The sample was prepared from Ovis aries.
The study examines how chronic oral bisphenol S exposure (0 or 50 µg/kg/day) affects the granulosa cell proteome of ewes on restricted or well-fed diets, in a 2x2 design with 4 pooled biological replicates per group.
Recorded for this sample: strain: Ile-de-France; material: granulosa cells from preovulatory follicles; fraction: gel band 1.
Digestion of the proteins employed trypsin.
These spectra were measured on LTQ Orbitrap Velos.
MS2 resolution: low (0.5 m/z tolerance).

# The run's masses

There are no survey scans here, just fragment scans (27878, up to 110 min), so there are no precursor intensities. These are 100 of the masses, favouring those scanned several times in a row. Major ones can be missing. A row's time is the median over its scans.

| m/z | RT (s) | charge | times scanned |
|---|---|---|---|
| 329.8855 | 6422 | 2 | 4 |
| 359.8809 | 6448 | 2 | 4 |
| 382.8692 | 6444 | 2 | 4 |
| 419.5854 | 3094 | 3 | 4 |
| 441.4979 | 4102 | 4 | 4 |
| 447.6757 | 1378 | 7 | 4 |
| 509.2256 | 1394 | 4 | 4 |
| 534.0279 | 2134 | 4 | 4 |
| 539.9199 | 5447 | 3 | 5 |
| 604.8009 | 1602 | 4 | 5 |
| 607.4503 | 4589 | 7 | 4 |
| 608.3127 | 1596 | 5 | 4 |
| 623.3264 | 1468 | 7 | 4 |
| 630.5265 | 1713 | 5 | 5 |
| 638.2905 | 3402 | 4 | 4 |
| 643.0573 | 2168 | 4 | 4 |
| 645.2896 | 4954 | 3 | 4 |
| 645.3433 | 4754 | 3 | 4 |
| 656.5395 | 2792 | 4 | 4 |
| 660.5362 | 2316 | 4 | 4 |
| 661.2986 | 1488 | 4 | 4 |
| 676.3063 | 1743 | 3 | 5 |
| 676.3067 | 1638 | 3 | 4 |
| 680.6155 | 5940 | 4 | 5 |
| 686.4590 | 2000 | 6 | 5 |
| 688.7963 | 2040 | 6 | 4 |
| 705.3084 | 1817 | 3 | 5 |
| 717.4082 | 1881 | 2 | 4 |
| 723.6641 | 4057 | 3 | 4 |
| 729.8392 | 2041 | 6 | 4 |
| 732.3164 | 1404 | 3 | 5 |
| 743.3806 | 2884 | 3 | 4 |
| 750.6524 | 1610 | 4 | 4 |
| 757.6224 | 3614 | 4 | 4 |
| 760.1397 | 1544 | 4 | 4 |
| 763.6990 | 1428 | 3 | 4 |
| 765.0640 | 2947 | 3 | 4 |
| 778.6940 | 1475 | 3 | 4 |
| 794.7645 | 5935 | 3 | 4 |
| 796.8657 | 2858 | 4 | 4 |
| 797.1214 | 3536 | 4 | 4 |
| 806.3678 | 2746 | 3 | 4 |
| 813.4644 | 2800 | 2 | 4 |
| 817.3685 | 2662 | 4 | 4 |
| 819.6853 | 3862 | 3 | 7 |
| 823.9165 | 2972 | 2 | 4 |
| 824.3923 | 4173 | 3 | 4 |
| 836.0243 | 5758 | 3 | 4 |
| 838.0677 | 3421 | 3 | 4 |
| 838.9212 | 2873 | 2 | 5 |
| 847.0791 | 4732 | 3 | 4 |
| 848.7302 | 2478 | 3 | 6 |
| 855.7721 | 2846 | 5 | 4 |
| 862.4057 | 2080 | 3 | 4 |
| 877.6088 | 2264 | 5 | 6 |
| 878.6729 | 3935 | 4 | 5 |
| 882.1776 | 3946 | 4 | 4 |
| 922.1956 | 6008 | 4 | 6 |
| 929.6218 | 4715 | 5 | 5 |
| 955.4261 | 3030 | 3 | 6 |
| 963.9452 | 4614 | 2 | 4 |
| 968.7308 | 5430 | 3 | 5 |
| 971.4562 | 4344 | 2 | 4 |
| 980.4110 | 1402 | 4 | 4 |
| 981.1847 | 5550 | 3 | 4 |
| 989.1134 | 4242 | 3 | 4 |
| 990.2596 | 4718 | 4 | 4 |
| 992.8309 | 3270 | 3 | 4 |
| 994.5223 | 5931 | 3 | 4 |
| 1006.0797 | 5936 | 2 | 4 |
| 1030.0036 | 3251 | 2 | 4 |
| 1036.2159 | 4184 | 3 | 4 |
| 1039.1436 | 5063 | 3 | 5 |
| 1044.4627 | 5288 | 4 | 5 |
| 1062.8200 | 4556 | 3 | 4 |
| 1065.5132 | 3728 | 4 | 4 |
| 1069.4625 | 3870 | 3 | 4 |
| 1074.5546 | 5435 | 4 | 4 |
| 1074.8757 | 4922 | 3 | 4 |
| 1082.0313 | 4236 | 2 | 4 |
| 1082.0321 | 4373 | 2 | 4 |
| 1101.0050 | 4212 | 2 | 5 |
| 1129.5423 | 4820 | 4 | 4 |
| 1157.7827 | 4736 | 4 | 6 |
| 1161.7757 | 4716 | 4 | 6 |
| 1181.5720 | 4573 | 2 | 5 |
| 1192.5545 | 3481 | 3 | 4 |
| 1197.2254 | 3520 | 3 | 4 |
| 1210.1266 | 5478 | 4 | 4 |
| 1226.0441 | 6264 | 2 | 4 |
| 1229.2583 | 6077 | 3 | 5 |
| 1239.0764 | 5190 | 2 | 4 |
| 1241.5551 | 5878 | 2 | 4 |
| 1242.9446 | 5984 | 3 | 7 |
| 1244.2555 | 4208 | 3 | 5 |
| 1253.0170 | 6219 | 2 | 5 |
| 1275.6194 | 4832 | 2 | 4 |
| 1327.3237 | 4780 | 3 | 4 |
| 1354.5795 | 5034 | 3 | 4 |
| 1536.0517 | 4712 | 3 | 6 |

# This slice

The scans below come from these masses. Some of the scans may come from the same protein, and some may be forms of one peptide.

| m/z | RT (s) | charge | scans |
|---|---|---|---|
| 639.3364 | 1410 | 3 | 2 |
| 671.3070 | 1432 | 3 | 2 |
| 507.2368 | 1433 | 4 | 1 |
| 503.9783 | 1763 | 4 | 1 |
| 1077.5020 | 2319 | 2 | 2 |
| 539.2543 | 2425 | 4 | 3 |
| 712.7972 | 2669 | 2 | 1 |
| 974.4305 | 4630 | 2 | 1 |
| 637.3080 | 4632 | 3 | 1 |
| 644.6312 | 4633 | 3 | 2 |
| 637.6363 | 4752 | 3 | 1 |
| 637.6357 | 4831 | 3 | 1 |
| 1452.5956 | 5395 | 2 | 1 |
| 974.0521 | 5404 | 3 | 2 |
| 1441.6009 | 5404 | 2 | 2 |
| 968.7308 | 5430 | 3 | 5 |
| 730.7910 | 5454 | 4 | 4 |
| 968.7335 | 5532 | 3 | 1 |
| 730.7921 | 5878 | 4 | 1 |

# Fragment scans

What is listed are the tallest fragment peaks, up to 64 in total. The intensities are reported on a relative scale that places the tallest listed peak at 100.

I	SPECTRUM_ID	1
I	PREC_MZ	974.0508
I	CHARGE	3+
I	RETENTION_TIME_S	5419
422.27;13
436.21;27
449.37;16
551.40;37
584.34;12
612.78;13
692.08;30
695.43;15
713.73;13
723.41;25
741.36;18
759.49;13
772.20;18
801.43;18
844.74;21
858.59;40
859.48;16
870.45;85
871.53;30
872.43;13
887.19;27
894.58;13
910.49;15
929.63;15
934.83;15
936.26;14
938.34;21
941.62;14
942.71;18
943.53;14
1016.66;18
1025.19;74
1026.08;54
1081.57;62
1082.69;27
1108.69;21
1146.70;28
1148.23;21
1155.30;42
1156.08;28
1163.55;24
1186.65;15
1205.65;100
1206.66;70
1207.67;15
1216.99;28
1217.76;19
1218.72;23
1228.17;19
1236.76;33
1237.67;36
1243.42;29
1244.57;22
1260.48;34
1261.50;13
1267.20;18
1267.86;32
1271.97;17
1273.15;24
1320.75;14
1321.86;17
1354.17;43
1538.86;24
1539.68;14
Ion assignments: 436.21 (y4) | 551.40 (y5 +D) | 723.41 (y7 +GD) | 870.45 (y8 +F) | 1205.65 (y11 +GYD) | 1320.75 (y12 +D) | 1538.86 (y14 +AF) | 910.49 (y17++ +AGD[+37.9469]) | 1025.19 (y20++ +GGD) | 1081.57 (y21++ +I) | 1155.30 (y22++ +F) | 1236.76 (y23++ +Y) | 1271.97 (y24++ +A) | 449.37 (b4) | 759.49 (b6 +YF) | 929.63 (b8 +IG) | 692.08 (b13++) | 858.59 (b16++ +AFD) | 887.19 (b17++ +G) | 1243.42 (b23++) | 871.53 (y8 13C) | 1206.66 (y11 13C) | 1539.68 (y14 13C)
Likeliest peptide: LTYAYFIGGDAGDAFDGYDFGDDSSDK with a calcium ion in place of two protons (+37.947 Da); the site is not settled
Confidence: fairly high, 90%
Protein: Fibrinogen gamma chain (FGG, A0AC11BYL8)

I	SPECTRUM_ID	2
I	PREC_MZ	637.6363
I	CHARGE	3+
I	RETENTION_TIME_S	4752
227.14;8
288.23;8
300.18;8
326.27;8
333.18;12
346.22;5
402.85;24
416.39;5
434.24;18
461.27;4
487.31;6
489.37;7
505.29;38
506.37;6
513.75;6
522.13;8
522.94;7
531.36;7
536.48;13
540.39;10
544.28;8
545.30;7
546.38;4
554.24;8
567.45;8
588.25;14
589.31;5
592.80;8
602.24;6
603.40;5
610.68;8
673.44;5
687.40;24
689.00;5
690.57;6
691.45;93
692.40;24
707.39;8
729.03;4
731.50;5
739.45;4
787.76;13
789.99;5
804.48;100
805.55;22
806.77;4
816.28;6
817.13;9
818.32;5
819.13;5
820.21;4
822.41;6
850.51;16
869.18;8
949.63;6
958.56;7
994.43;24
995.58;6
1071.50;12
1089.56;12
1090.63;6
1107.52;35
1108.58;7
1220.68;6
Ion assignments: 333.18 (y2 +WK) | 434.24 (y3 +T) | 505.29 (y4 +A) | 691.45 (y5 +W) | 346.22 (y5++) | 804.48 (y6 +I) | 1089.56 (y9 +N[+0.9840]GI) | 869.18 (y15++) | 544.28 (b6) | 707.39 (b7 +Y) | 822.41 (b8 +D) | 994.43 (b10 +N[+0.9840]G) | 1107.52 (b11 +I) | 554.24 (b11++) | 1220.68 (b12 +I) | 610.68 (b12++) | 739.45 (b14++ +WA) | 789.99 (b15++ +T) | 673.44 (y5-H2O) | 536.48 (y9-H2O++) | 402.85 (b8-H2O++ or y6++) | 506.37 (y4 13C) | 692.40 (y5 13C) | 805.55 (y6 13C) | 995.58 (b10 13C) | 1090.63 (y9 13C) | 1108.58 (b11 13C)
Likeliest peptide: SSTPNGYDN[+0.9840]GIIWATWK
Confidence: fairly high, 95%
Protein: Fibrinogen gamma chain (FGG, A0AC11BYL8)

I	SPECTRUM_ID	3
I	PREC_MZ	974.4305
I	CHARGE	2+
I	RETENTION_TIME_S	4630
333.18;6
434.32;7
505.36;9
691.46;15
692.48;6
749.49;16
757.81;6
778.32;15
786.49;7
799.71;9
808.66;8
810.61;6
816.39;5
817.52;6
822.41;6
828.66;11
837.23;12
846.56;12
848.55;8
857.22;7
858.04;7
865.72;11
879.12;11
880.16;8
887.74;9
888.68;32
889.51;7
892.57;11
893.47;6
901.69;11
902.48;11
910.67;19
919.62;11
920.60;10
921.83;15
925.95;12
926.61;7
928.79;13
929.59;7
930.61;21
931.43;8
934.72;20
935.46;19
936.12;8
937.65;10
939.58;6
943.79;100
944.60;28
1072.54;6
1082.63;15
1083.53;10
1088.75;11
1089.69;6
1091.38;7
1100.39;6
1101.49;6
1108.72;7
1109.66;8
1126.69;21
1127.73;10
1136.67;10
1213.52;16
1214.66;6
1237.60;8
Ion assignments: no ion series assigned
Likeliest peptide: no peptide assigned

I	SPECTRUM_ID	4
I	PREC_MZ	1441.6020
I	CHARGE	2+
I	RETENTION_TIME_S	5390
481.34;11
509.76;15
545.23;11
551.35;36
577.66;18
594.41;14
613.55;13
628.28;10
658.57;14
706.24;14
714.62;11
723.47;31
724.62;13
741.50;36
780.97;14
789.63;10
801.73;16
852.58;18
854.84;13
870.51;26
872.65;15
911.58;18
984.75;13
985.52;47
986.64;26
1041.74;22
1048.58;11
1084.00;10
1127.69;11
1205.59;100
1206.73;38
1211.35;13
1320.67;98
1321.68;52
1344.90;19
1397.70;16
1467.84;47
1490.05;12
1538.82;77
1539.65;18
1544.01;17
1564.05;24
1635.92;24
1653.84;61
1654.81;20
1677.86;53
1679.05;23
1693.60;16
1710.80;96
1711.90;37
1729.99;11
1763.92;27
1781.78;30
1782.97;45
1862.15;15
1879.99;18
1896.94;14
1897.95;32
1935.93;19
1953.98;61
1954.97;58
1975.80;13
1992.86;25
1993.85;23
Against scan 1, the neutral mass is about 37.94 Da lighter. The peaks in common include scan 1's y5, y7, y8, y11, y12 and y14.
Ion assignments: 551.35 (y5) | 723.47 (y7 +GD) | 870.51 (y8 +F) | 985.52 (y9 +D) | 1205.59 (y11 +GY) | 1320.67 (y12 +D) | 1467.84 (y13 +F) | 1538.82 (y14 +A) | 1653.84 (y15 +D) | 1710.80 (y16 +G) | 1781.78 (y17 +A) | 1896.94 (y18 +D) | 1953.98 (y19 +G) | 872.65 (b7) | 986.64 (b9 +GG) | 1344.90 (b13) | 1677.86 (b16 +AFD) | 1897.95 (b18 +GY) | 852.58 (y8-H2O) | 1935.93 (y19-H2O) | 1992.86 (y20-H2O) | 594.41 (b5-H2O) | 741.50 (b6-H2O) | 911.58 (b8-H2O) | 1397.70 (b14-H2O) | 1879.99 (b18-H2O) | 724.62 (y7 13C) | 1206.73 (y11 13C) | 1321.68 (y12 13C) | 1539.65 (y14 13C) | 1654.81 (y15 13C) | 1679.05 (b16 13C) | 1711.90 (y16 13C) | 1954.97 (y19 13C)
Likeliest peptide: LTYAYFIGGDAGDAFDGYDFGDDSSDK
Confidence: high, 99%
Protein: Fibrinogen gamma chain (FGG, A0AC11BYL8)

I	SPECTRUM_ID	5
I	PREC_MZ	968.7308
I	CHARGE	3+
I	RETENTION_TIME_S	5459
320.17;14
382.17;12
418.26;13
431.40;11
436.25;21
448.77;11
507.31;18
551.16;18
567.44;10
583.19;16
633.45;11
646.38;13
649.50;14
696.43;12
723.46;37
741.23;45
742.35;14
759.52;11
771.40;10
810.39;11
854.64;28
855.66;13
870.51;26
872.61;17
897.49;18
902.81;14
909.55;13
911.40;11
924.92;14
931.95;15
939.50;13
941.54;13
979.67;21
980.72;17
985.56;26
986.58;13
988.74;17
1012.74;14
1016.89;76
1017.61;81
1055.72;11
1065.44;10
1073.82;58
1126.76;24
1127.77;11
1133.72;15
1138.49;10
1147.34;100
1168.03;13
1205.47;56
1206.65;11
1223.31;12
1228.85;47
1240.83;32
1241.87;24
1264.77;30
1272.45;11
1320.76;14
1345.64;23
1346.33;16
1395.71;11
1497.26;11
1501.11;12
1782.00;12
Against scan 4, the neutral mass is about 21.98 Da heavier. The peaks in common include that scan's b7, y5, y7, y8, y9, y11, y12 and y17.
Ion assignments: 436.25 (y4) | 551.16 (y5 +D) | 723.46 (y7 +GD) | 870.51 (y8 +F) | 985.56 (y9 +D) | 1205.47 (y11 +GY) | 1320.76 (y12 +D) | 1782.00 (y17) | 988.74 (y19++ +GD[+21.9819]) | 1016.89 (y20++ +G) | 1073.82 (y21++ +I) | 1147.34 (y22++ +F) | 1228.85 (y23++ +Y) | 1345.64 (y25++ +YA) | 759.52 (b6) | 872.61 (b7 +I) | 418.26 (y4-H2O) | 979.67 (y19-H2O++) | 431.40 (b4-H2O) | 854.64 (b7-H2O) | 855.66 (b7-H2O 13C) | 1206.65 (y11 13C)
Likeliest peptide: LTYAYFIGGDAGDAFDGYDFGDDSSDK and a sodium ion in place of a proton (+21.982 Da), position not fixed by the fragments
Confidence: fairly high, 90%
Protein: Fibrinogen gamma chain (FGG, A0AC11BYL8)

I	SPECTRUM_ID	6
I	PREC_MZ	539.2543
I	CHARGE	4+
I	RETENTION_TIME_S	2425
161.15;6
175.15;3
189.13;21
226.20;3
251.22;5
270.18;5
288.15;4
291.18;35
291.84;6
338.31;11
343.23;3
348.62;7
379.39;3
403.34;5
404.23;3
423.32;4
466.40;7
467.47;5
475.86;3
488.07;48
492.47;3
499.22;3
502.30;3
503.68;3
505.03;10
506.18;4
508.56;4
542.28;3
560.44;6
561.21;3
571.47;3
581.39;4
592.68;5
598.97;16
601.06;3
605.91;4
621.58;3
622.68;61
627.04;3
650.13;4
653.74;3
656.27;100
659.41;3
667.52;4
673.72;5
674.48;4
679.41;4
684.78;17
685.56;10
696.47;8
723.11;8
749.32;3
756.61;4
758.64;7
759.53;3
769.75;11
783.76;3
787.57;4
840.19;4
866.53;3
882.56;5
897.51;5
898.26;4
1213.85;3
Ion assignments: 175.15 (y1 +R) | 338.31 (y2 +Y) | 466.40 (y3 +K) | 581.39 (y4 +D) | 291.18 (y4++) | 696.47 (y5 +N[+0.9840]) | 882.56 (y7 +GE) | 605.91 (y10++ +KVT) | 723.11 (y12++ +SF) | 758.64 (y13++ +A) | 840.19 (y14++ +Y) | 897.51 (y15++ +D) | 598.97 (y15+++) | 622.68 (y16+++ +A) | 656.27 (y17+++ +T) | 189.13 (b2 +TS) | 787.57 (b15++) | 343.23 (b4-H2O) | 161.15 (a2)
Likeliest peptide: TSTADYASFKVTGEN[+0.9840]DKYR
Confidence: high, 98%
Protein: Fibrinogen gamma chain (FGG, A0AC11BYL8)

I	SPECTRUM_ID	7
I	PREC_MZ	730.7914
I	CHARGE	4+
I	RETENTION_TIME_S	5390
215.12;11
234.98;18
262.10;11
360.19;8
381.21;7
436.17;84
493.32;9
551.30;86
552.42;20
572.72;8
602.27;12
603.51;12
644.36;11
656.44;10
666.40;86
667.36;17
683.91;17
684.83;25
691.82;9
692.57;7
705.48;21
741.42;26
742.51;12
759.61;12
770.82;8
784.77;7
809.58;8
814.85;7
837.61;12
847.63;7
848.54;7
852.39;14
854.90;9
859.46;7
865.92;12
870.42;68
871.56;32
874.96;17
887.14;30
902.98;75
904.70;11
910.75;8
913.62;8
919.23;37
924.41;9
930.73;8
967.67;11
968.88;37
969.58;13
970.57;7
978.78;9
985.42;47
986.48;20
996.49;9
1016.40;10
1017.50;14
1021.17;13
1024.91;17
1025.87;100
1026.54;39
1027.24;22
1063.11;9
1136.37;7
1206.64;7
Same neutral mass as scan 1, in a different charge state and at about the same time. Recurring here: scan 1's b13++, b17++, y4, y5, y8, y17++ and y20++.
Ion assignments: 262.10 (y2 +DK) | 436.17 (y4 +SS) | 551.30 (y5 +D) | 666.40 (y6 +D) | 870.42 (y8 +FG) | 985.42 (y9 +D) | 493.32 (y9++) | 874.96 (y16++) | 910.75 (y17++ +A) | 996.49 (y19++ +GD) | 1024.91 (y20++ +G) | 215.12 (b2 +LT) | 691.82 (b13++) | 887.14 (b17++) | 968.88 (b18++ +Y) | 1025.87 (b19++ +D) | 852.39 (y8-H2O) | 865.92 (y16-H2O++) | 360.19 (b3-H2O) | 741.42 (b6-H2O) | 552.42 (y5 13C) | 667.36 (y6 13C) | 742.51 (b6-H2O 13C) | 871.56 (y8 13C)
Likeliest peptide: LTYAYFIGGDAGDAFDGYDFGDDSSDK with a calcium ion in place of two protons (+37.947 Da); the site is not settled
Confidence: fairly high, 90%
Protein: Fibrinogen gamma chain (FGG, A0AC11BYL8)

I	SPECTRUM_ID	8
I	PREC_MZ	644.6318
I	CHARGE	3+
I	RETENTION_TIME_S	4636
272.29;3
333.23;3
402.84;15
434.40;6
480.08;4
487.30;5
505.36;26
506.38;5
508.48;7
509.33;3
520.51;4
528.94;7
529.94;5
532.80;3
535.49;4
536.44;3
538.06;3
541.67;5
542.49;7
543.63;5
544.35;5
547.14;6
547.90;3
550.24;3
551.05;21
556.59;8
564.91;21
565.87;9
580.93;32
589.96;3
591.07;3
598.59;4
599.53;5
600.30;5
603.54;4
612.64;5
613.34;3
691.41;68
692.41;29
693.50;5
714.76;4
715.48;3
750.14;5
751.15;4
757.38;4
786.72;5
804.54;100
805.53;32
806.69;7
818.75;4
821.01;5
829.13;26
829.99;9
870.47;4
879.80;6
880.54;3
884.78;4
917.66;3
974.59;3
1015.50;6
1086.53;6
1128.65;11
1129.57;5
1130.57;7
Compared with scan 2, the neutral mass is about 20.99 Da heavier. Shared peaks include scan 2's b6, y2, y3, y4, y5 and y6. Moved by the same mass, divided by the ion's charge: scan 2's b10 to 1015.50, b11 to 1128.65, b11++ to 564.91.
Ion assignments: 333.23 (y2 +WK) | 434.40 (y3 +T) | 505.36 (y4 +A) | 691.41 (y5 +W) | 804.54 (y6 +I) | 402.84 (y6++) | 917.66 (y7 +I) | 974.59 (y8 +G) | 829.13 (y14++) | 487.30 (b5) | 544.35 (b6 +G) | 1015.50 (b10) | 1128.65 (b11 +I) | 564.91 (b11++) | 506.38 (y4 13C) | 692.41 (y5 13C) | 805.53 (y6 13C) | 1129.57 (b11 13C)
Likeliest peptide: SSTPNGYDNGIIWATWK plus a sodium ion in place of a proton (+21.982 Da), site not determined
Confidence: fairly high, 90%
Protein: Fibrinogen gamma chain (FGG, A0AC11BYL8)

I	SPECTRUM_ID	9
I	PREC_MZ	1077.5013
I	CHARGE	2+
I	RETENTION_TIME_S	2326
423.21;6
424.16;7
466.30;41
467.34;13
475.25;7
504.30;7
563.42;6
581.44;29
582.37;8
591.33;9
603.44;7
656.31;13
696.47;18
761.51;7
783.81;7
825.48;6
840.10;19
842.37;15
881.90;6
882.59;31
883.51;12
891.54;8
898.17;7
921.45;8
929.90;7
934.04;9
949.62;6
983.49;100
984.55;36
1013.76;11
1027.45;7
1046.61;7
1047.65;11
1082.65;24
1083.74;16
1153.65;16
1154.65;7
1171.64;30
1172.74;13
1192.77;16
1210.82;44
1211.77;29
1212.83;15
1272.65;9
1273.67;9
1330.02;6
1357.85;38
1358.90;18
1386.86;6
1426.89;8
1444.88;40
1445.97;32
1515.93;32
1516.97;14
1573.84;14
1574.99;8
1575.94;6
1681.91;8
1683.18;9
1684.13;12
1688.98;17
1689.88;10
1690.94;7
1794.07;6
Same neutral mass as scan 6, in a different charge state, but 2 min earlier. The peaks in common include that scan's y3, y4, y5, y7 and y14++.
Ion assignments: 466.30 (y3 +KYR) | 581.44 (y4 +D) | 696.47 (y5 +N[+0.9840]) | 825.48 (y6 +E) | 882.59 (y7 +G) | 983.49 (y8 +T) | 1082.65 (y9 +V) | 1210.82 (y10 +K) | 1357.85 (y11 +F) | 1444.88 (y12 +S) | 1515.93 (y13 +A) | 840.10 (y14++ +Y) | 1794.07 (y15 +D) | 1027.45 (y18++ +STA) | 1171.64 (b11) | 1272.65 (b12 +T) | 1573.84 (b15 +GEN[+0.9840]) | 1688.98 (b16 +D) | 563.42 (y4-H2O) | 1192.77 (y10-H2O) | 1426.89 (y12-H2O) | 1153.65 (b11-H2O) | 467.34 (y3 13C) | 582.37 (y4 13C) | 883.51 (y7 13C) | 984.55 (y8 13C) | 1083.74 (y9 13C) | 1172.74 (b11 13C) | 1211.77 (y10 13C) | 1358.90 (y11 13C) | 1445.97 (y12 13C) | 1516.97 (y13 13C) | 1574.99 (b15 13C) | 1689.88 (b16 13C)
Likeliest peptide: TSTADYASFKVTGEN[+0.9840]DKYR
Confidence: fairly high, 95%
Protein: Fibrinogen gamma chain (FGG, A0AC11BYL8)

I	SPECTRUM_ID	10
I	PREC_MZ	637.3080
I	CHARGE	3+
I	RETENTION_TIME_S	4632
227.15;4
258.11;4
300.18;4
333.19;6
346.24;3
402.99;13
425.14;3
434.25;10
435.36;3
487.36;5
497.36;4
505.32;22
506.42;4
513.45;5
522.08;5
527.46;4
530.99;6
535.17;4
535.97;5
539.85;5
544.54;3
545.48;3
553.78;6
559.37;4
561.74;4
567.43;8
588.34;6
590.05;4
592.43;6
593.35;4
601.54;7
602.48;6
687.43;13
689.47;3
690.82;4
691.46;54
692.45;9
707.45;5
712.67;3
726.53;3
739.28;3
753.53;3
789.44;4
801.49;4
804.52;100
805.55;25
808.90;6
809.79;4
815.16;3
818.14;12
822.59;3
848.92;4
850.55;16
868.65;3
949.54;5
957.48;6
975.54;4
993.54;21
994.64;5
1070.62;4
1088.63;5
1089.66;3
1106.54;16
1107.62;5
Relative to scan 2, this peptide measures about 0.98 Da lighter. The peaks in common include scan 2's b7, b11++, y2, y3, y4, y5 and y6.
Ion assignments: 333.19 (y2 +WK) | 434.25 (y3 +T) | 505.32 (y4 +A) | 691.46 (y5 +W) | 804.52 (y6 +I) | 1088.63 (y9 +NGI) | 818.14 (y14++) | 868.65 (y15++ +T) | 707.45 (b7) | 993.54 (b10 +DNG) | 1106.54 (b11 +I) | 553.78 (b11++) | 789.44 (b15++) | 258.11 (b3-H2O) | 402.99 (y6++ or b8-H2O++) | 435.36 (y3 13C) | 506.42 (y4 13C) | 692.45 (y5 13C) | 805.55 (y6 13C) | 994.64 (b10 13C) | 1089.66 (y9 13C) | 1107.62 (b11 13C)
Likeliest peptide: SSTPNGYDNGIIWATWK
Confidence: high, 99%
Protein: Fibrinogen gamma chain (FGG, A0AC11BYL8)

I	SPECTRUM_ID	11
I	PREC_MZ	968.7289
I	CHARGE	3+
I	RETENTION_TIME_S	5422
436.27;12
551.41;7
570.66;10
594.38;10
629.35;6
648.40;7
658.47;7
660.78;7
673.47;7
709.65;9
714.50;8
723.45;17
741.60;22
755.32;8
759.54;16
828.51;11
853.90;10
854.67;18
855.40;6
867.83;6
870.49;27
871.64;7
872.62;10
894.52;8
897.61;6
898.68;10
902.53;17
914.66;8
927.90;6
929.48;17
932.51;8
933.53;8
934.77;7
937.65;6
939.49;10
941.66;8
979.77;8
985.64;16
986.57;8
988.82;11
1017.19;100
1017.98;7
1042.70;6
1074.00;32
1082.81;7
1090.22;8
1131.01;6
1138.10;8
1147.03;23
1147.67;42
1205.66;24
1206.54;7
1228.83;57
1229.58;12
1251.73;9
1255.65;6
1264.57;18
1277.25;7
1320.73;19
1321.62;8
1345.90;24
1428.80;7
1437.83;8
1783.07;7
Same precursor as scan 5. A modification may sit on another residue here, which would move the fragments between the two sites. Shared peaks include that scan's y9, y11, y12, y19++, y20++, y22++, y23++ and y25++.
Ion assignments: 436.27 (y4) | 551.41 (y5 +D) | 723.45 (y7 +GD) | 870.49 (y8 +F) | 985.64 (y9 +D) | 1205.66 (y11 +GY) | 1320.73 (y12 +D) | 902.53 (y17++) | 988.82 (y19++ +GD) | 1017.19 (y20++ +G) | 1147.03 (y22++ +FI) | 1228.83 (y23++ +Y) | 1345.90 (y25++ +YA) | 759.54 (b6) | 872.62 (b7 +I) | 929.48 (b8 +G) | 1437.83 (b14) | 648.40 (y6-H2O) | 979.77 (y19-H2O++) | 1138.10 (y22-H2O++) | 594.38 (b5-H2O) | 741.60 (b6-H2O) | 854.67 (b7-H2O) | 1082.81 (b20-H2O++) | 871.64 (y8 13C) | 1206.54 (y11 13C) | 1321.62 (y12 13C)
Likeliest peptide: LTYAYFIGGDAGDAFDGYDFGDDSSDK with a sodium ion in place of a proton (+21.982 Da); the site is not settled
Confidence: fairly high, 90%
Protein: Fibrinogen gamma chain (FGG, A0AC11BYL8)

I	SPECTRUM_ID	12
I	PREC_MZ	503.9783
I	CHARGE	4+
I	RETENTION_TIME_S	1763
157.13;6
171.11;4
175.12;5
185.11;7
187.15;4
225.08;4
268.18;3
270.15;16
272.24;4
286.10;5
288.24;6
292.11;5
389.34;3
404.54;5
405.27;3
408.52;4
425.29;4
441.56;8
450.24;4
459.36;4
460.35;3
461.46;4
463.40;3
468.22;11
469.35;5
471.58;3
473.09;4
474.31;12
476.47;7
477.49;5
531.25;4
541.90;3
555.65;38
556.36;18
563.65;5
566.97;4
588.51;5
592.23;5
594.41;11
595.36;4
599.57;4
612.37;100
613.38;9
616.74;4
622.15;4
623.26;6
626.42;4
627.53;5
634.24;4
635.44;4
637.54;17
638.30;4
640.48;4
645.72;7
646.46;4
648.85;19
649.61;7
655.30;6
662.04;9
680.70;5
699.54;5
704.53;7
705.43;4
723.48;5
Ion assignments: no ion series assigned
Likeliest peptide: none found

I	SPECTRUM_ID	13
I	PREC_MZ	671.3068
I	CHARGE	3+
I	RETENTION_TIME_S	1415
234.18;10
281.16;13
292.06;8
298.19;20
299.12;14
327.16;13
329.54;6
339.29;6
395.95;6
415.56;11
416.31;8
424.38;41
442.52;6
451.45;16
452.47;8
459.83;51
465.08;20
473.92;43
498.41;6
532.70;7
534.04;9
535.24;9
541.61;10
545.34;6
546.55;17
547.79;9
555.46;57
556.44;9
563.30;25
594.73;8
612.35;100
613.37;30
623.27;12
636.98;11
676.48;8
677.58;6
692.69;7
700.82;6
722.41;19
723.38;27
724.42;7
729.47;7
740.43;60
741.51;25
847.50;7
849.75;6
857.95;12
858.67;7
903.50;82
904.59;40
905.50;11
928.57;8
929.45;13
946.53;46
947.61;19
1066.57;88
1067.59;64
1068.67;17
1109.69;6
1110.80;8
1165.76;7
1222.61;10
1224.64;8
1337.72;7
Ion assignments: 234.18 (y2 +SK) | 498.41 (y4 +TY) | 612.35 (y6 +GG) | 740.43 (y7 +Q) | 903.50 (y8 +Y) | 1066.57 (y9 +Y) | 534.04 (y9++) | 1165.76 (y10 +V) | 1222.61 (y11 +G) | 857.95 (y16++) | 298.19 (b2 +C[+57.0215]H) | 563.30 (b5 +AGH) | 676.48 (b6 +L) | 395.95 (b7++ +N) | 847.50 (b8 +G) | 424.38 (b8++) | 946.53 (b9 +V) | 473.92 (b9++) | 1109.69 (b10 +Y) | 636.98 (b11++ +Y) | 700.82 (b12++ +Q) | 729.47 (b13++ +G) | 722.41 (y7-H2O) | 723.38 (y7-NH3) | 281.16 (b2-NH3) | 545.34 (b5-H2O) | 928.57 (b9-H2O) | 929.45 (b9-NH3) | 546.55 (b10-H2O++) | 555.46 (b10++ or y5) | 613.37 (y6 13C) | 724.42 (y7-NH3 13C) | 741.51 (y7 13C) | 904.59 (y8 13C) | 947.61 (b9 13C) | 1067.59 (y9 13C)
Likeliest peptide: C[+57.0215]HAGHLNGVYYQGGTYSK
Confidence: high, 99%
Protein: Fibrinogen gamma chain (FGG, A0AC11BYL8)

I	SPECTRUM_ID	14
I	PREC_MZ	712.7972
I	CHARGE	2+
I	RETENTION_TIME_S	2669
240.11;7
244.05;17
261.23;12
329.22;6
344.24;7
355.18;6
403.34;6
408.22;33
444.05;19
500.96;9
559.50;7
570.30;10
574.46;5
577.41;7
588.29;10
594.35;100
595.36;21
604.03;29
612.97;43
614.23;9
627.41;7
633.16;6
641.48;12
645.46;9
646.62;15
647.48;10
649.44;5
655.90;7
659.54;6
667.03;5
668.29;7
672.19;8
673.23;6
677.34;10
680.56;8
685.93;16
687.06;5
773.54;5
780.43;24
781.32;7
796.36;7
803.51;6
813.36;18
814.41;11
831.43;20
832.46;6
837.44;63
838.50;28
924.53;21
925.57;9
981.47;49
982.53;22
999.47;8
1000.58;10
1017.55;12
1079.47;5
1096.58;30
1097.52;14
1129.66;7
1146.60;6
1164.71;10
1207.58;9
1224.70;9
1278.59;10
Ion assignments: 261.23 (y2 +NK) | 408.22 (y3 +M[+15.9949]) | 594.35 (y4 +W) | 780.43 (y5 +W) | 837.44 (y6 +G) | 924.53 (y7 +S) | 981.47 (y8 +G) | 1096.58 (y9 +D) | 1224.70 (y10 +Q) | 612.97 (y10++) | 677.34 (y11++ +E) | 329.22 (b3 +AEQ) | 588.29 (b6 +DGS) | 645.46 (b7 +G) | 831.43 (b8 +W) | 1017.55 (b9 +W) | 1278.59 (b11 +M[+15.9949]N) | 577.41 (y4-NH3) | 1079.47 (y9-NH3) | 1207.58 (y10-NH3) | 604.03 (y10-H2O++) | 570.30 (b6-H2O) | 627.41 (b7-H2O) | 813.36 (b8-H2O) | 999.47 (b9-H2O) | 1146.60 (b10-H2O) | 595.36 (y4 13C) | 781.32 (y5 13C) | 832.46 (b8 13C) | 838.50 (y6 13C) | 925.57 (y7 13C) | 982.53 (y8 13C) | 1097.52 (y9 13C)
Likeliest peptide: AEQDGSGWWM[+15.9949]NK
Confidence: high, 99%
Protein: Fibrinogen gamma chain (FGG, A0AC11BYL8)

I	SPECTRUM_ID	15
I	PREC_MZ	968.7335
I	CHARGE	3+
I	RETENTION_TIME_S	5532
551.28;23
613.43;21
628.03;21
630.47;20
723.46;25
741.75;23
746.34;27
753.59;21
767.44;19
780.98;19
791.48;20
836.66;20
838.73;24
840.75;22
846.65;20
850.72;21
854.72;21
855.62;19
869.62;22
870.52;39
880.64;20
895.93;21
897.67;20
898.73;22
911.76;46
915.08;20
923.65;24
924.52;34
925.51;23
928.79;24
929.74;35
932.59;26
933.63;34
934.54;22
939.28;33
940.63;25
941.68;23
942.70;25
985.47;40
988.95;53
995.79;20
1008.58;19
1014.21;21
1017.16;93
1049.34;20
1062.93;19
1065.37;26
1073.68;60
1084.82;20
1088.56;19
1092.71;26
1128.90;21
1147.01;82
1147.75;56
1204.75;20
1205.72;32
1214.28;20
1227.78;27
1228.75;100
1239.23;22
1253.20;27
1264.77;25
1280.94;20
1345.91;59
The same precursor as scan 5. A modification may sit on another residue here, which would move the fragments between the two sites. Recurring here: that scan's y8, y9, y11, y20++, y21++, y22++, y23++ and y25++.
Ion assignments: 551.28 (y5) | 723.46 (y7 +GD) | 870.52 (y8 +F) | 985.47 (y9 +D) | 1205.72 (y11 +GY) | 780.98 (y14++ +AFD[+21.9819]) | 838.73 (y15++ +D) | 1017.16 (y20++) | 1073.68 (y21++ +I) | 1147.01 (y22++ +F) | 1228.75 (y23++ +Y) | 1345.91 (y25++ +YA) | 929.74 (b8) | 850.72 (b16++)
Likeliest peptide: LTYAYFIGGDAGDAFDGYDFGDDSSDK, carrying a sodium ion in place of a proton (+21.982 Da) at an undetermined site
Confidence: fairly high, 90%
Protein: Fibrinogen gamma chain (FGG, A0AC11BYL8)

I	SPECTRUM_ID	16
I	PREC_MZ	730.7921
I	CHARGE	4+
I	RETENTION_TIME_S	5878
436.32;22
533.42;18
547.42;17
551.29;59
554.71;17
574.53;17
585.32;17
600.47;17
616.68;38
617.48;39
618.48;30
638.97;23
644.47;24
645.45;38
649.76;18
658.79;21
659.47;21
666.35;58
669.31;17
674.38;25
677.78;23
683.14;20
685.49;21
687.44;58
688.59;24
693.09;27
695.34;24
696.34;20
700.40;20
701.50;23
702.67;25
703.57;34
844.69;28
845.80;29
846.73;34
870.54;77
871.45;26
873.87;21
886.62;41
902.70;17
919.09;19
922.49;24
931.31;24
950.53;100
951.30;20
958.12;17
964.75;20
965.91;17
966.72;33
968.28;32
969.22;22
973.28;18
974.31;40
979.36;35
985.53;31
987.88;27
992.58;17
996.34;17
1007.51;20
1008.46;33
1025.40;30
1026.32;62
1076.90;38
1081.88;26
Ion assignments: 436.32 (y4) | 551.29 (y5 +D) | 666.35 (y6 +D) | 870.54 (y8 +FG) | 985.53 (y9 +D) | 846.73 (y15++) | 1081.88 (y21++) | 1026.32 (b19++) | 968.28 (y18++ or b18++) | 871.45 (y8 13C)
Likeliest peptide: LTYAYFIGGDAGDAFDGYDFGDDSSDK plus a potassium ion in place of a proton (+37.956 Da), site not determined
Confidence: low, 40%
Protein: Fibrinogen gamma chain (FGG, A0AC11BYL8), if the peptide is right

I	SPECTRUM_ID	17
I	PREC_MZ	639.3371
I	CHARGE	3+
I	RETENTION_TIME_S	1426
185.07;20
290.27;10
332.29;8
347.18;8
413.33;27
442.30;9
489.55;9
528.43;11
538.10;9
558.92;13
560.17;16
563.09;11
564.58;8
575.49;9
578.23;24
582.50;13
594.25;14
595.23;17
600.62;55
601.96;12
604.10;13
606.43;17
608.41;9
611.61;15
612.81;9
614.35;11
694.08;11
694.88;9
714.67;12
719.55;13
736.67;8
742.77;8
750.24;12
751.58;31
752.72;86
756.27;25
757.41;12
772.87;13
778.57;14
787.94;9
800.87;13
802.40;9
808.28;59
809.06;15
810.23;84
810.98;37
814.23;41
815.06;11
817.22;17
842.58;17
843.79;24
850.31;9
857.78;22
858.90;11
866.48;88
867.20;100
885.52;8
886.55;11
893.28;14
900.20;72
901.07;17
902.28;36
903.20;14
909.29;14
Ion assignments: 290.27 (y3 +GDV) | 802.40 (y9) | 595.23 (y12++ +HHL) | 752.72 (y15++ +GQQ[+0.9840]) | 810.23 (y16++ +D) | 866.48 (y17++ +I) | 902.28 (y18++ +A) | 185.07 (b2 +LA) | 413.33 (b4 +ID) | 714.67 (b14++) | 778.57 (b15++ +K) | 814.23 (b16++ +A) | 842.58 (b17++ +G) | 900.20 (b18++ +D) | 600.62 (b18+++)
Likeliest peptide: LAIDGQQ[+0.9840]HHLGGAKKAGDV
Confidence: low, 50%
Other candidates: LAIDGQ[+0.9840]QHHLGGAKKAGDV (low, 50%)
Positional isomers that this scan does not fully resolve.
Protein: Fibrinogen gamma chain (FGG, A0AC11BYL8)

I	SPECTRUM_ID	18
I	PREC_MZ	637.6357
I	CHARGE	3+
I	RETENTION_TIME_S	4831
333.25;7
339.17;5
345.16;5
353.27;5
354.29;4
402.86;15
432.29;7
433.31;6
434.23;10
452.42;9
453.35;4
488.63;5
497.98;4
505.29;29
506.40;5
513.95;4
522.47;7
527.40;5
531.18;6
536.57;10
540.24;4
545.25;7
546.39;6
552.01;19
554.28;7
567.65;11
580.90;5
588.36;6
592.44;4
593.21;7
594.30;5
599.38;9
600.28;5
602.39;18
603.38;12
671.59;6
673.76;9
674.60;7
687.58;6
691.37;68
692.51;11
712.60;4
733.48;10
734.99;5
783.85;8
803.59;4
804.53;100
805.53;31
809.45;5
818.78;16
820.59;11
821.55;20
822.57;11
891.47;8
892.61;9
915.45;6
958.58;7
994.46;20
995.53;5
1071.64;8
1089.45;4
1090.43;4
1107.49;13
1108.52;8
The same precursor as scan 2. A modification may sit on another residue here, which would move the fragments between the two sites. Recurring here: scan 2's b10, b11, b11++, y2, y3, y4, y5 and y6.
Ion assignments: 333.25 (y2 +WK) | 434.23 (y3 +T) | 505.29 (y4 +A) | 691.37 (y5 +W) | 804.53 (y6 +I) | 402.86 (y6++) | 602.39 (y10++) | 712.60 (y12++ +GY) | 818.78 (y14++ +PN[+0.9840]) | 545.25 (b6) | 994.46 (b10) | 1107.49 (b11 +I) | 554.28 (b11++) | 1089.45 (b11-H2O) | 1090.43 (b11-NH3) | 506.40 (y4 13C) | 692.51 (y5 13C) | 805.53 (y6 13C) | 995.53 (b10 13C) | 1108.52 (b11 13C)
Likeliest peptide: SSTPN[+0.9840]GYDNGIIWATWK
Confidence: medium, 75%
Other candidates: SSTPNGYDN[+0.9840]GIIWATWK (very low, 20%)
Positional isomers that this scan does not fully resolve.
Protein: Fibrinogen gamma chain (FGG, A0AC11BYL8)

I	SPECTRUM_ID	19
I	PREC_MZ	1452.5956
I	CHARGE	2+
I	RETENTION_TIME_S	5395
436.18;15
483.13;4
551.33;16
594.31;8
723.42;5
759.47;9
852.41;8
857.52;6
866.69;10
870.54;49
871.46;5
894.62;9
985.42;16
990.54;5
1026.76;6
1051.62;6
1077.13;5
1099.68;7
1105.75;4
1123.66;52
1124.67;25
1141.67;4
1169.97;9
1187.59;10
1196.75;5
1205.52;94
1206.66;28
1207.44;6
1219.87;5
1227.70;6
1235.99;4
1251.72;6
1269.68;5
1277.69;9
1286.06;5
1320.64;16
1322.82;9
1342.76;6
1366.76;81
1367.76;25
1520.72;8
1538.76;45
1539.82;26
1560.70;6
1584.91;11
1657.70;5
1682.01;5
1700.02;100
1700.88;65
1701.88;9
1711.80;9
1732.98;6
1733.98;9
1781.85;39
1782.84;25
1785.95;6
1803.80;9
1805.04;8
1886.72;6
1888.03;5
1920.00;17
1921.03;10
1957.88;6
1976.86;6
Ion assignments: 436.18 (y4) | 551.33 (y5 +D) | 723.42 (y7 +GD) | 870.54 (y8 +F) | 985.42 (y9 +D) | 1205.52 (y11 +GY) | 1320.64 (y12 +D) | 1538.76 (y14 +AF) | 1781.85 (y17 +AGD) | 759.47 (b6) | 1123.66 (b10) | 1251.72 (b12 +AG) | 1366.76 (b13 +D) | 1584.91 (b15 +AF) | 1700.02 (b16 +D) | 1920.00 (b18 +GY) | 852.41 (y8-H2O) | 1187.59 (y11-H2O) | 1520.72 (y14-H2O) | 1957.88 (y19-H2O) | 594.31 (b5-H2O) | 1105.75 (b10-H2O) | 1682.01 (b16-H2O) | 871.46 (y8 13C) | 1124.67 (b10 13C) | 1206.66 (y11 13C) | 1367.76 (b13 13C) | 1539.82 (y14 13C) | 1700.88 (b16 13C) | 1782.84 (y17 13C) | 1921.03 (b18 13C)
Likeliest peptide: LTYAYFIGGDAGDAFDGYDFGDDSSDK + a sodium ion in place of a proton (+21.982 Da) (site open)
Confidence: low, 40%
Protein: Fibrinogen gamma chain (FGG, A0AC11BYL8), if the peptide is right

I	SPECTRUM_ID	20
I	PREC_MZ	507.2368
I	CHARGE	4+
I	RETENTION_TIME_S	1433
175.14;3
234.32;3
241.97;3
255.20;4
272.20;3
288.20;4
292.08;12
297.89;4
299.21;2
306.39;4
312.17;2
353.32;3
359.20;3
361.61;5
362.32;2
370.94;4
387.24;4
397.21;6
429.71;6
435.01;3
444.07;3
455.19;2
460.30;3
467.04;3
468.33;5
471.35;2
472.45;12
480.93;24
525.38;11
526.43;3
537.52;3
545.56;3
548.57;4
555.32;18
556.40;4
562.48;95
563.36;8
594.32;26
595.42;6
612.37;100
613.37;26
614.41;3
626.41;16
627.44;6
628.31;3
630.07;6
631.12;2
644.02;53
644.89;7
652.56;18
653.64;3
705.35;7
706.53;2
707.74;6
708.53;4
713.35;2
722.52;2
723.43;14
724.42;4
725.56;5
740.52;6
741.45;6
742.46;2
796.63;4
Compared with scan 13, this peptide measures about 14.02 Da heavier. Recurring here: scan 13's y2, y6 and y7. Moved by the same mass, divided by the ion's charge: that scan's b2 to 312.17, b9++ to 480.93, b11++ to 644.02.
Ion assignments: 234.32 (y2 +SK) | 397.21 (y3 +Y) | 555.32 (y5 +GT) | 612.37 (y6 +G) | 740.52 (y7 +Q) | 312.17 (b2 +C[+71.0371]H) | 480.93 (b9++) | 562.48 (b10++ +Y) | 644.02 (b11++ +Y) | 594.32 (y6-H2O) | 723.43 (y7-NH3) | 556.40 (y5 13C) | 613.37 (y6 13C) | 724.42 (y7-NH3 13C)
Likeliest peptide: C[+71.0371]HAGHLNGVYYQGGTYSK
Confidence: medium, 70%
Protein: Fibrinogen gamma chain (FGG, A0AC11BYL8), if the peptide is right

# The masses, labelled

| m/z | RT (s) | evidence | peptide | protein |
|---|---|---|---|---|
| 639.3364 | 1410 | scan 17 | LAIDGQQ[+0.9840]HHLGGAKKAGDV (site uncertain) | FGG |
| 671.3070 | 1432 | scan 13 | C[+57.0215]HAGHLNGVYYQGGTYSK | FGG |
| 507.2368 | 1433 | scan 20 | C[+71.0371]HAGHLNGVYYQGGTYSK (uncertain) | FGG, if the peptide is right |
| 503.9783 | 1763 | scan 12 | unknown | - |
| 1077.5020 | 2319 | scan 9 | TSTADYASFKVTGEN[+0.9840]DKYR | FGG |
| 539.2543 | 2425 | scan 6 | TSTADYASFKVTGEN[+0.9840]DKYR | FGG |
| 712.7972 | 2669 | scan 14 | AEQDGSGWWM[+15.9949]NK | FGG |
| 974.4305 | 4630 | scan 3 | unknown | - |
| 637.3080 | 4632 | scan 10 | SSTPNGYDNGIIWATWK | FGG |
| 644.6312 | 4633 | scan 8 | SSTPNGYDNGIIWATWK with a sodium ion in place of a proton (+21.982 Da); the site is not settled | FGG |
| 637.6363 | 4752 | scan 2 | SSTPNGYDN[+0.9840]GIIWATWK | FGG |
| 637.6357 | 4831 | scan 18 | SSTPN[+0.9840]GYDNGIIWATWK (site uncertain) | FGG |
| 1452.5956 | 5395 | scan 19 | LTYAYFIGGDAGDAFDGYDFGDDSSDK + a sodium ion in place of a proton (+21.982 Da) (site open) (only a guess) | FGG, if the peptide is right |
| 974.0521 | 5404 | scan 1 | LTYAYFIGGDAGDAFDGYDFGDDSSDK with a calcium ion in place of two protons (+37.947 Da) (unlocalised) | FGG |
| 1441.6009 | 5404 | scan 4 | LTYAYFIGGDAGDAFDGYDFGDDSSDK | FGG |
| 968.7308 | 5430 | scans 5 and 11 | LTYAYFIGGDAGDAFDGYDFGDDSSDK with a sodium ion in place of a proton (+21.982 Da); the site is not settled | FGG |
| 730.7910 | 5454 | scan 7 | LTYAYFIGGDAGDAFDGYDFGDDSSDK plus a calcium ion in place of two protons (+37.947 Da), site not determined | FGG |
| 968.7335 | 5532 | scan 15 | LTYAYFIGGDAGDAFDGYDFGDDSSDK + a sodium ion in place of a proton (+21.982 Da) (site open) | FGG |
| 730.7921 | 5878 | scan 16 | LTYAYFIGGDAGDAFDGYDFGDDSSDK, carrying a potassium ion in place of a proton (+37.956 Da) at an undetermined site (only a guess) | FGG, if the peptide is right |

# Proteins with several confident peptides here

- Scans 1, 2, 4, 5, 6, 7, 8, 9, 10, 11, 13, 14, 15, 17 and 18: 6 peptides of Fibrinogen gamma chain (FGG, A0AC11BYL8). These scans cover residues 281-326, 351-397 and 416-434 of its 434 residues. Scans 16, 19 and 20 may belong here too.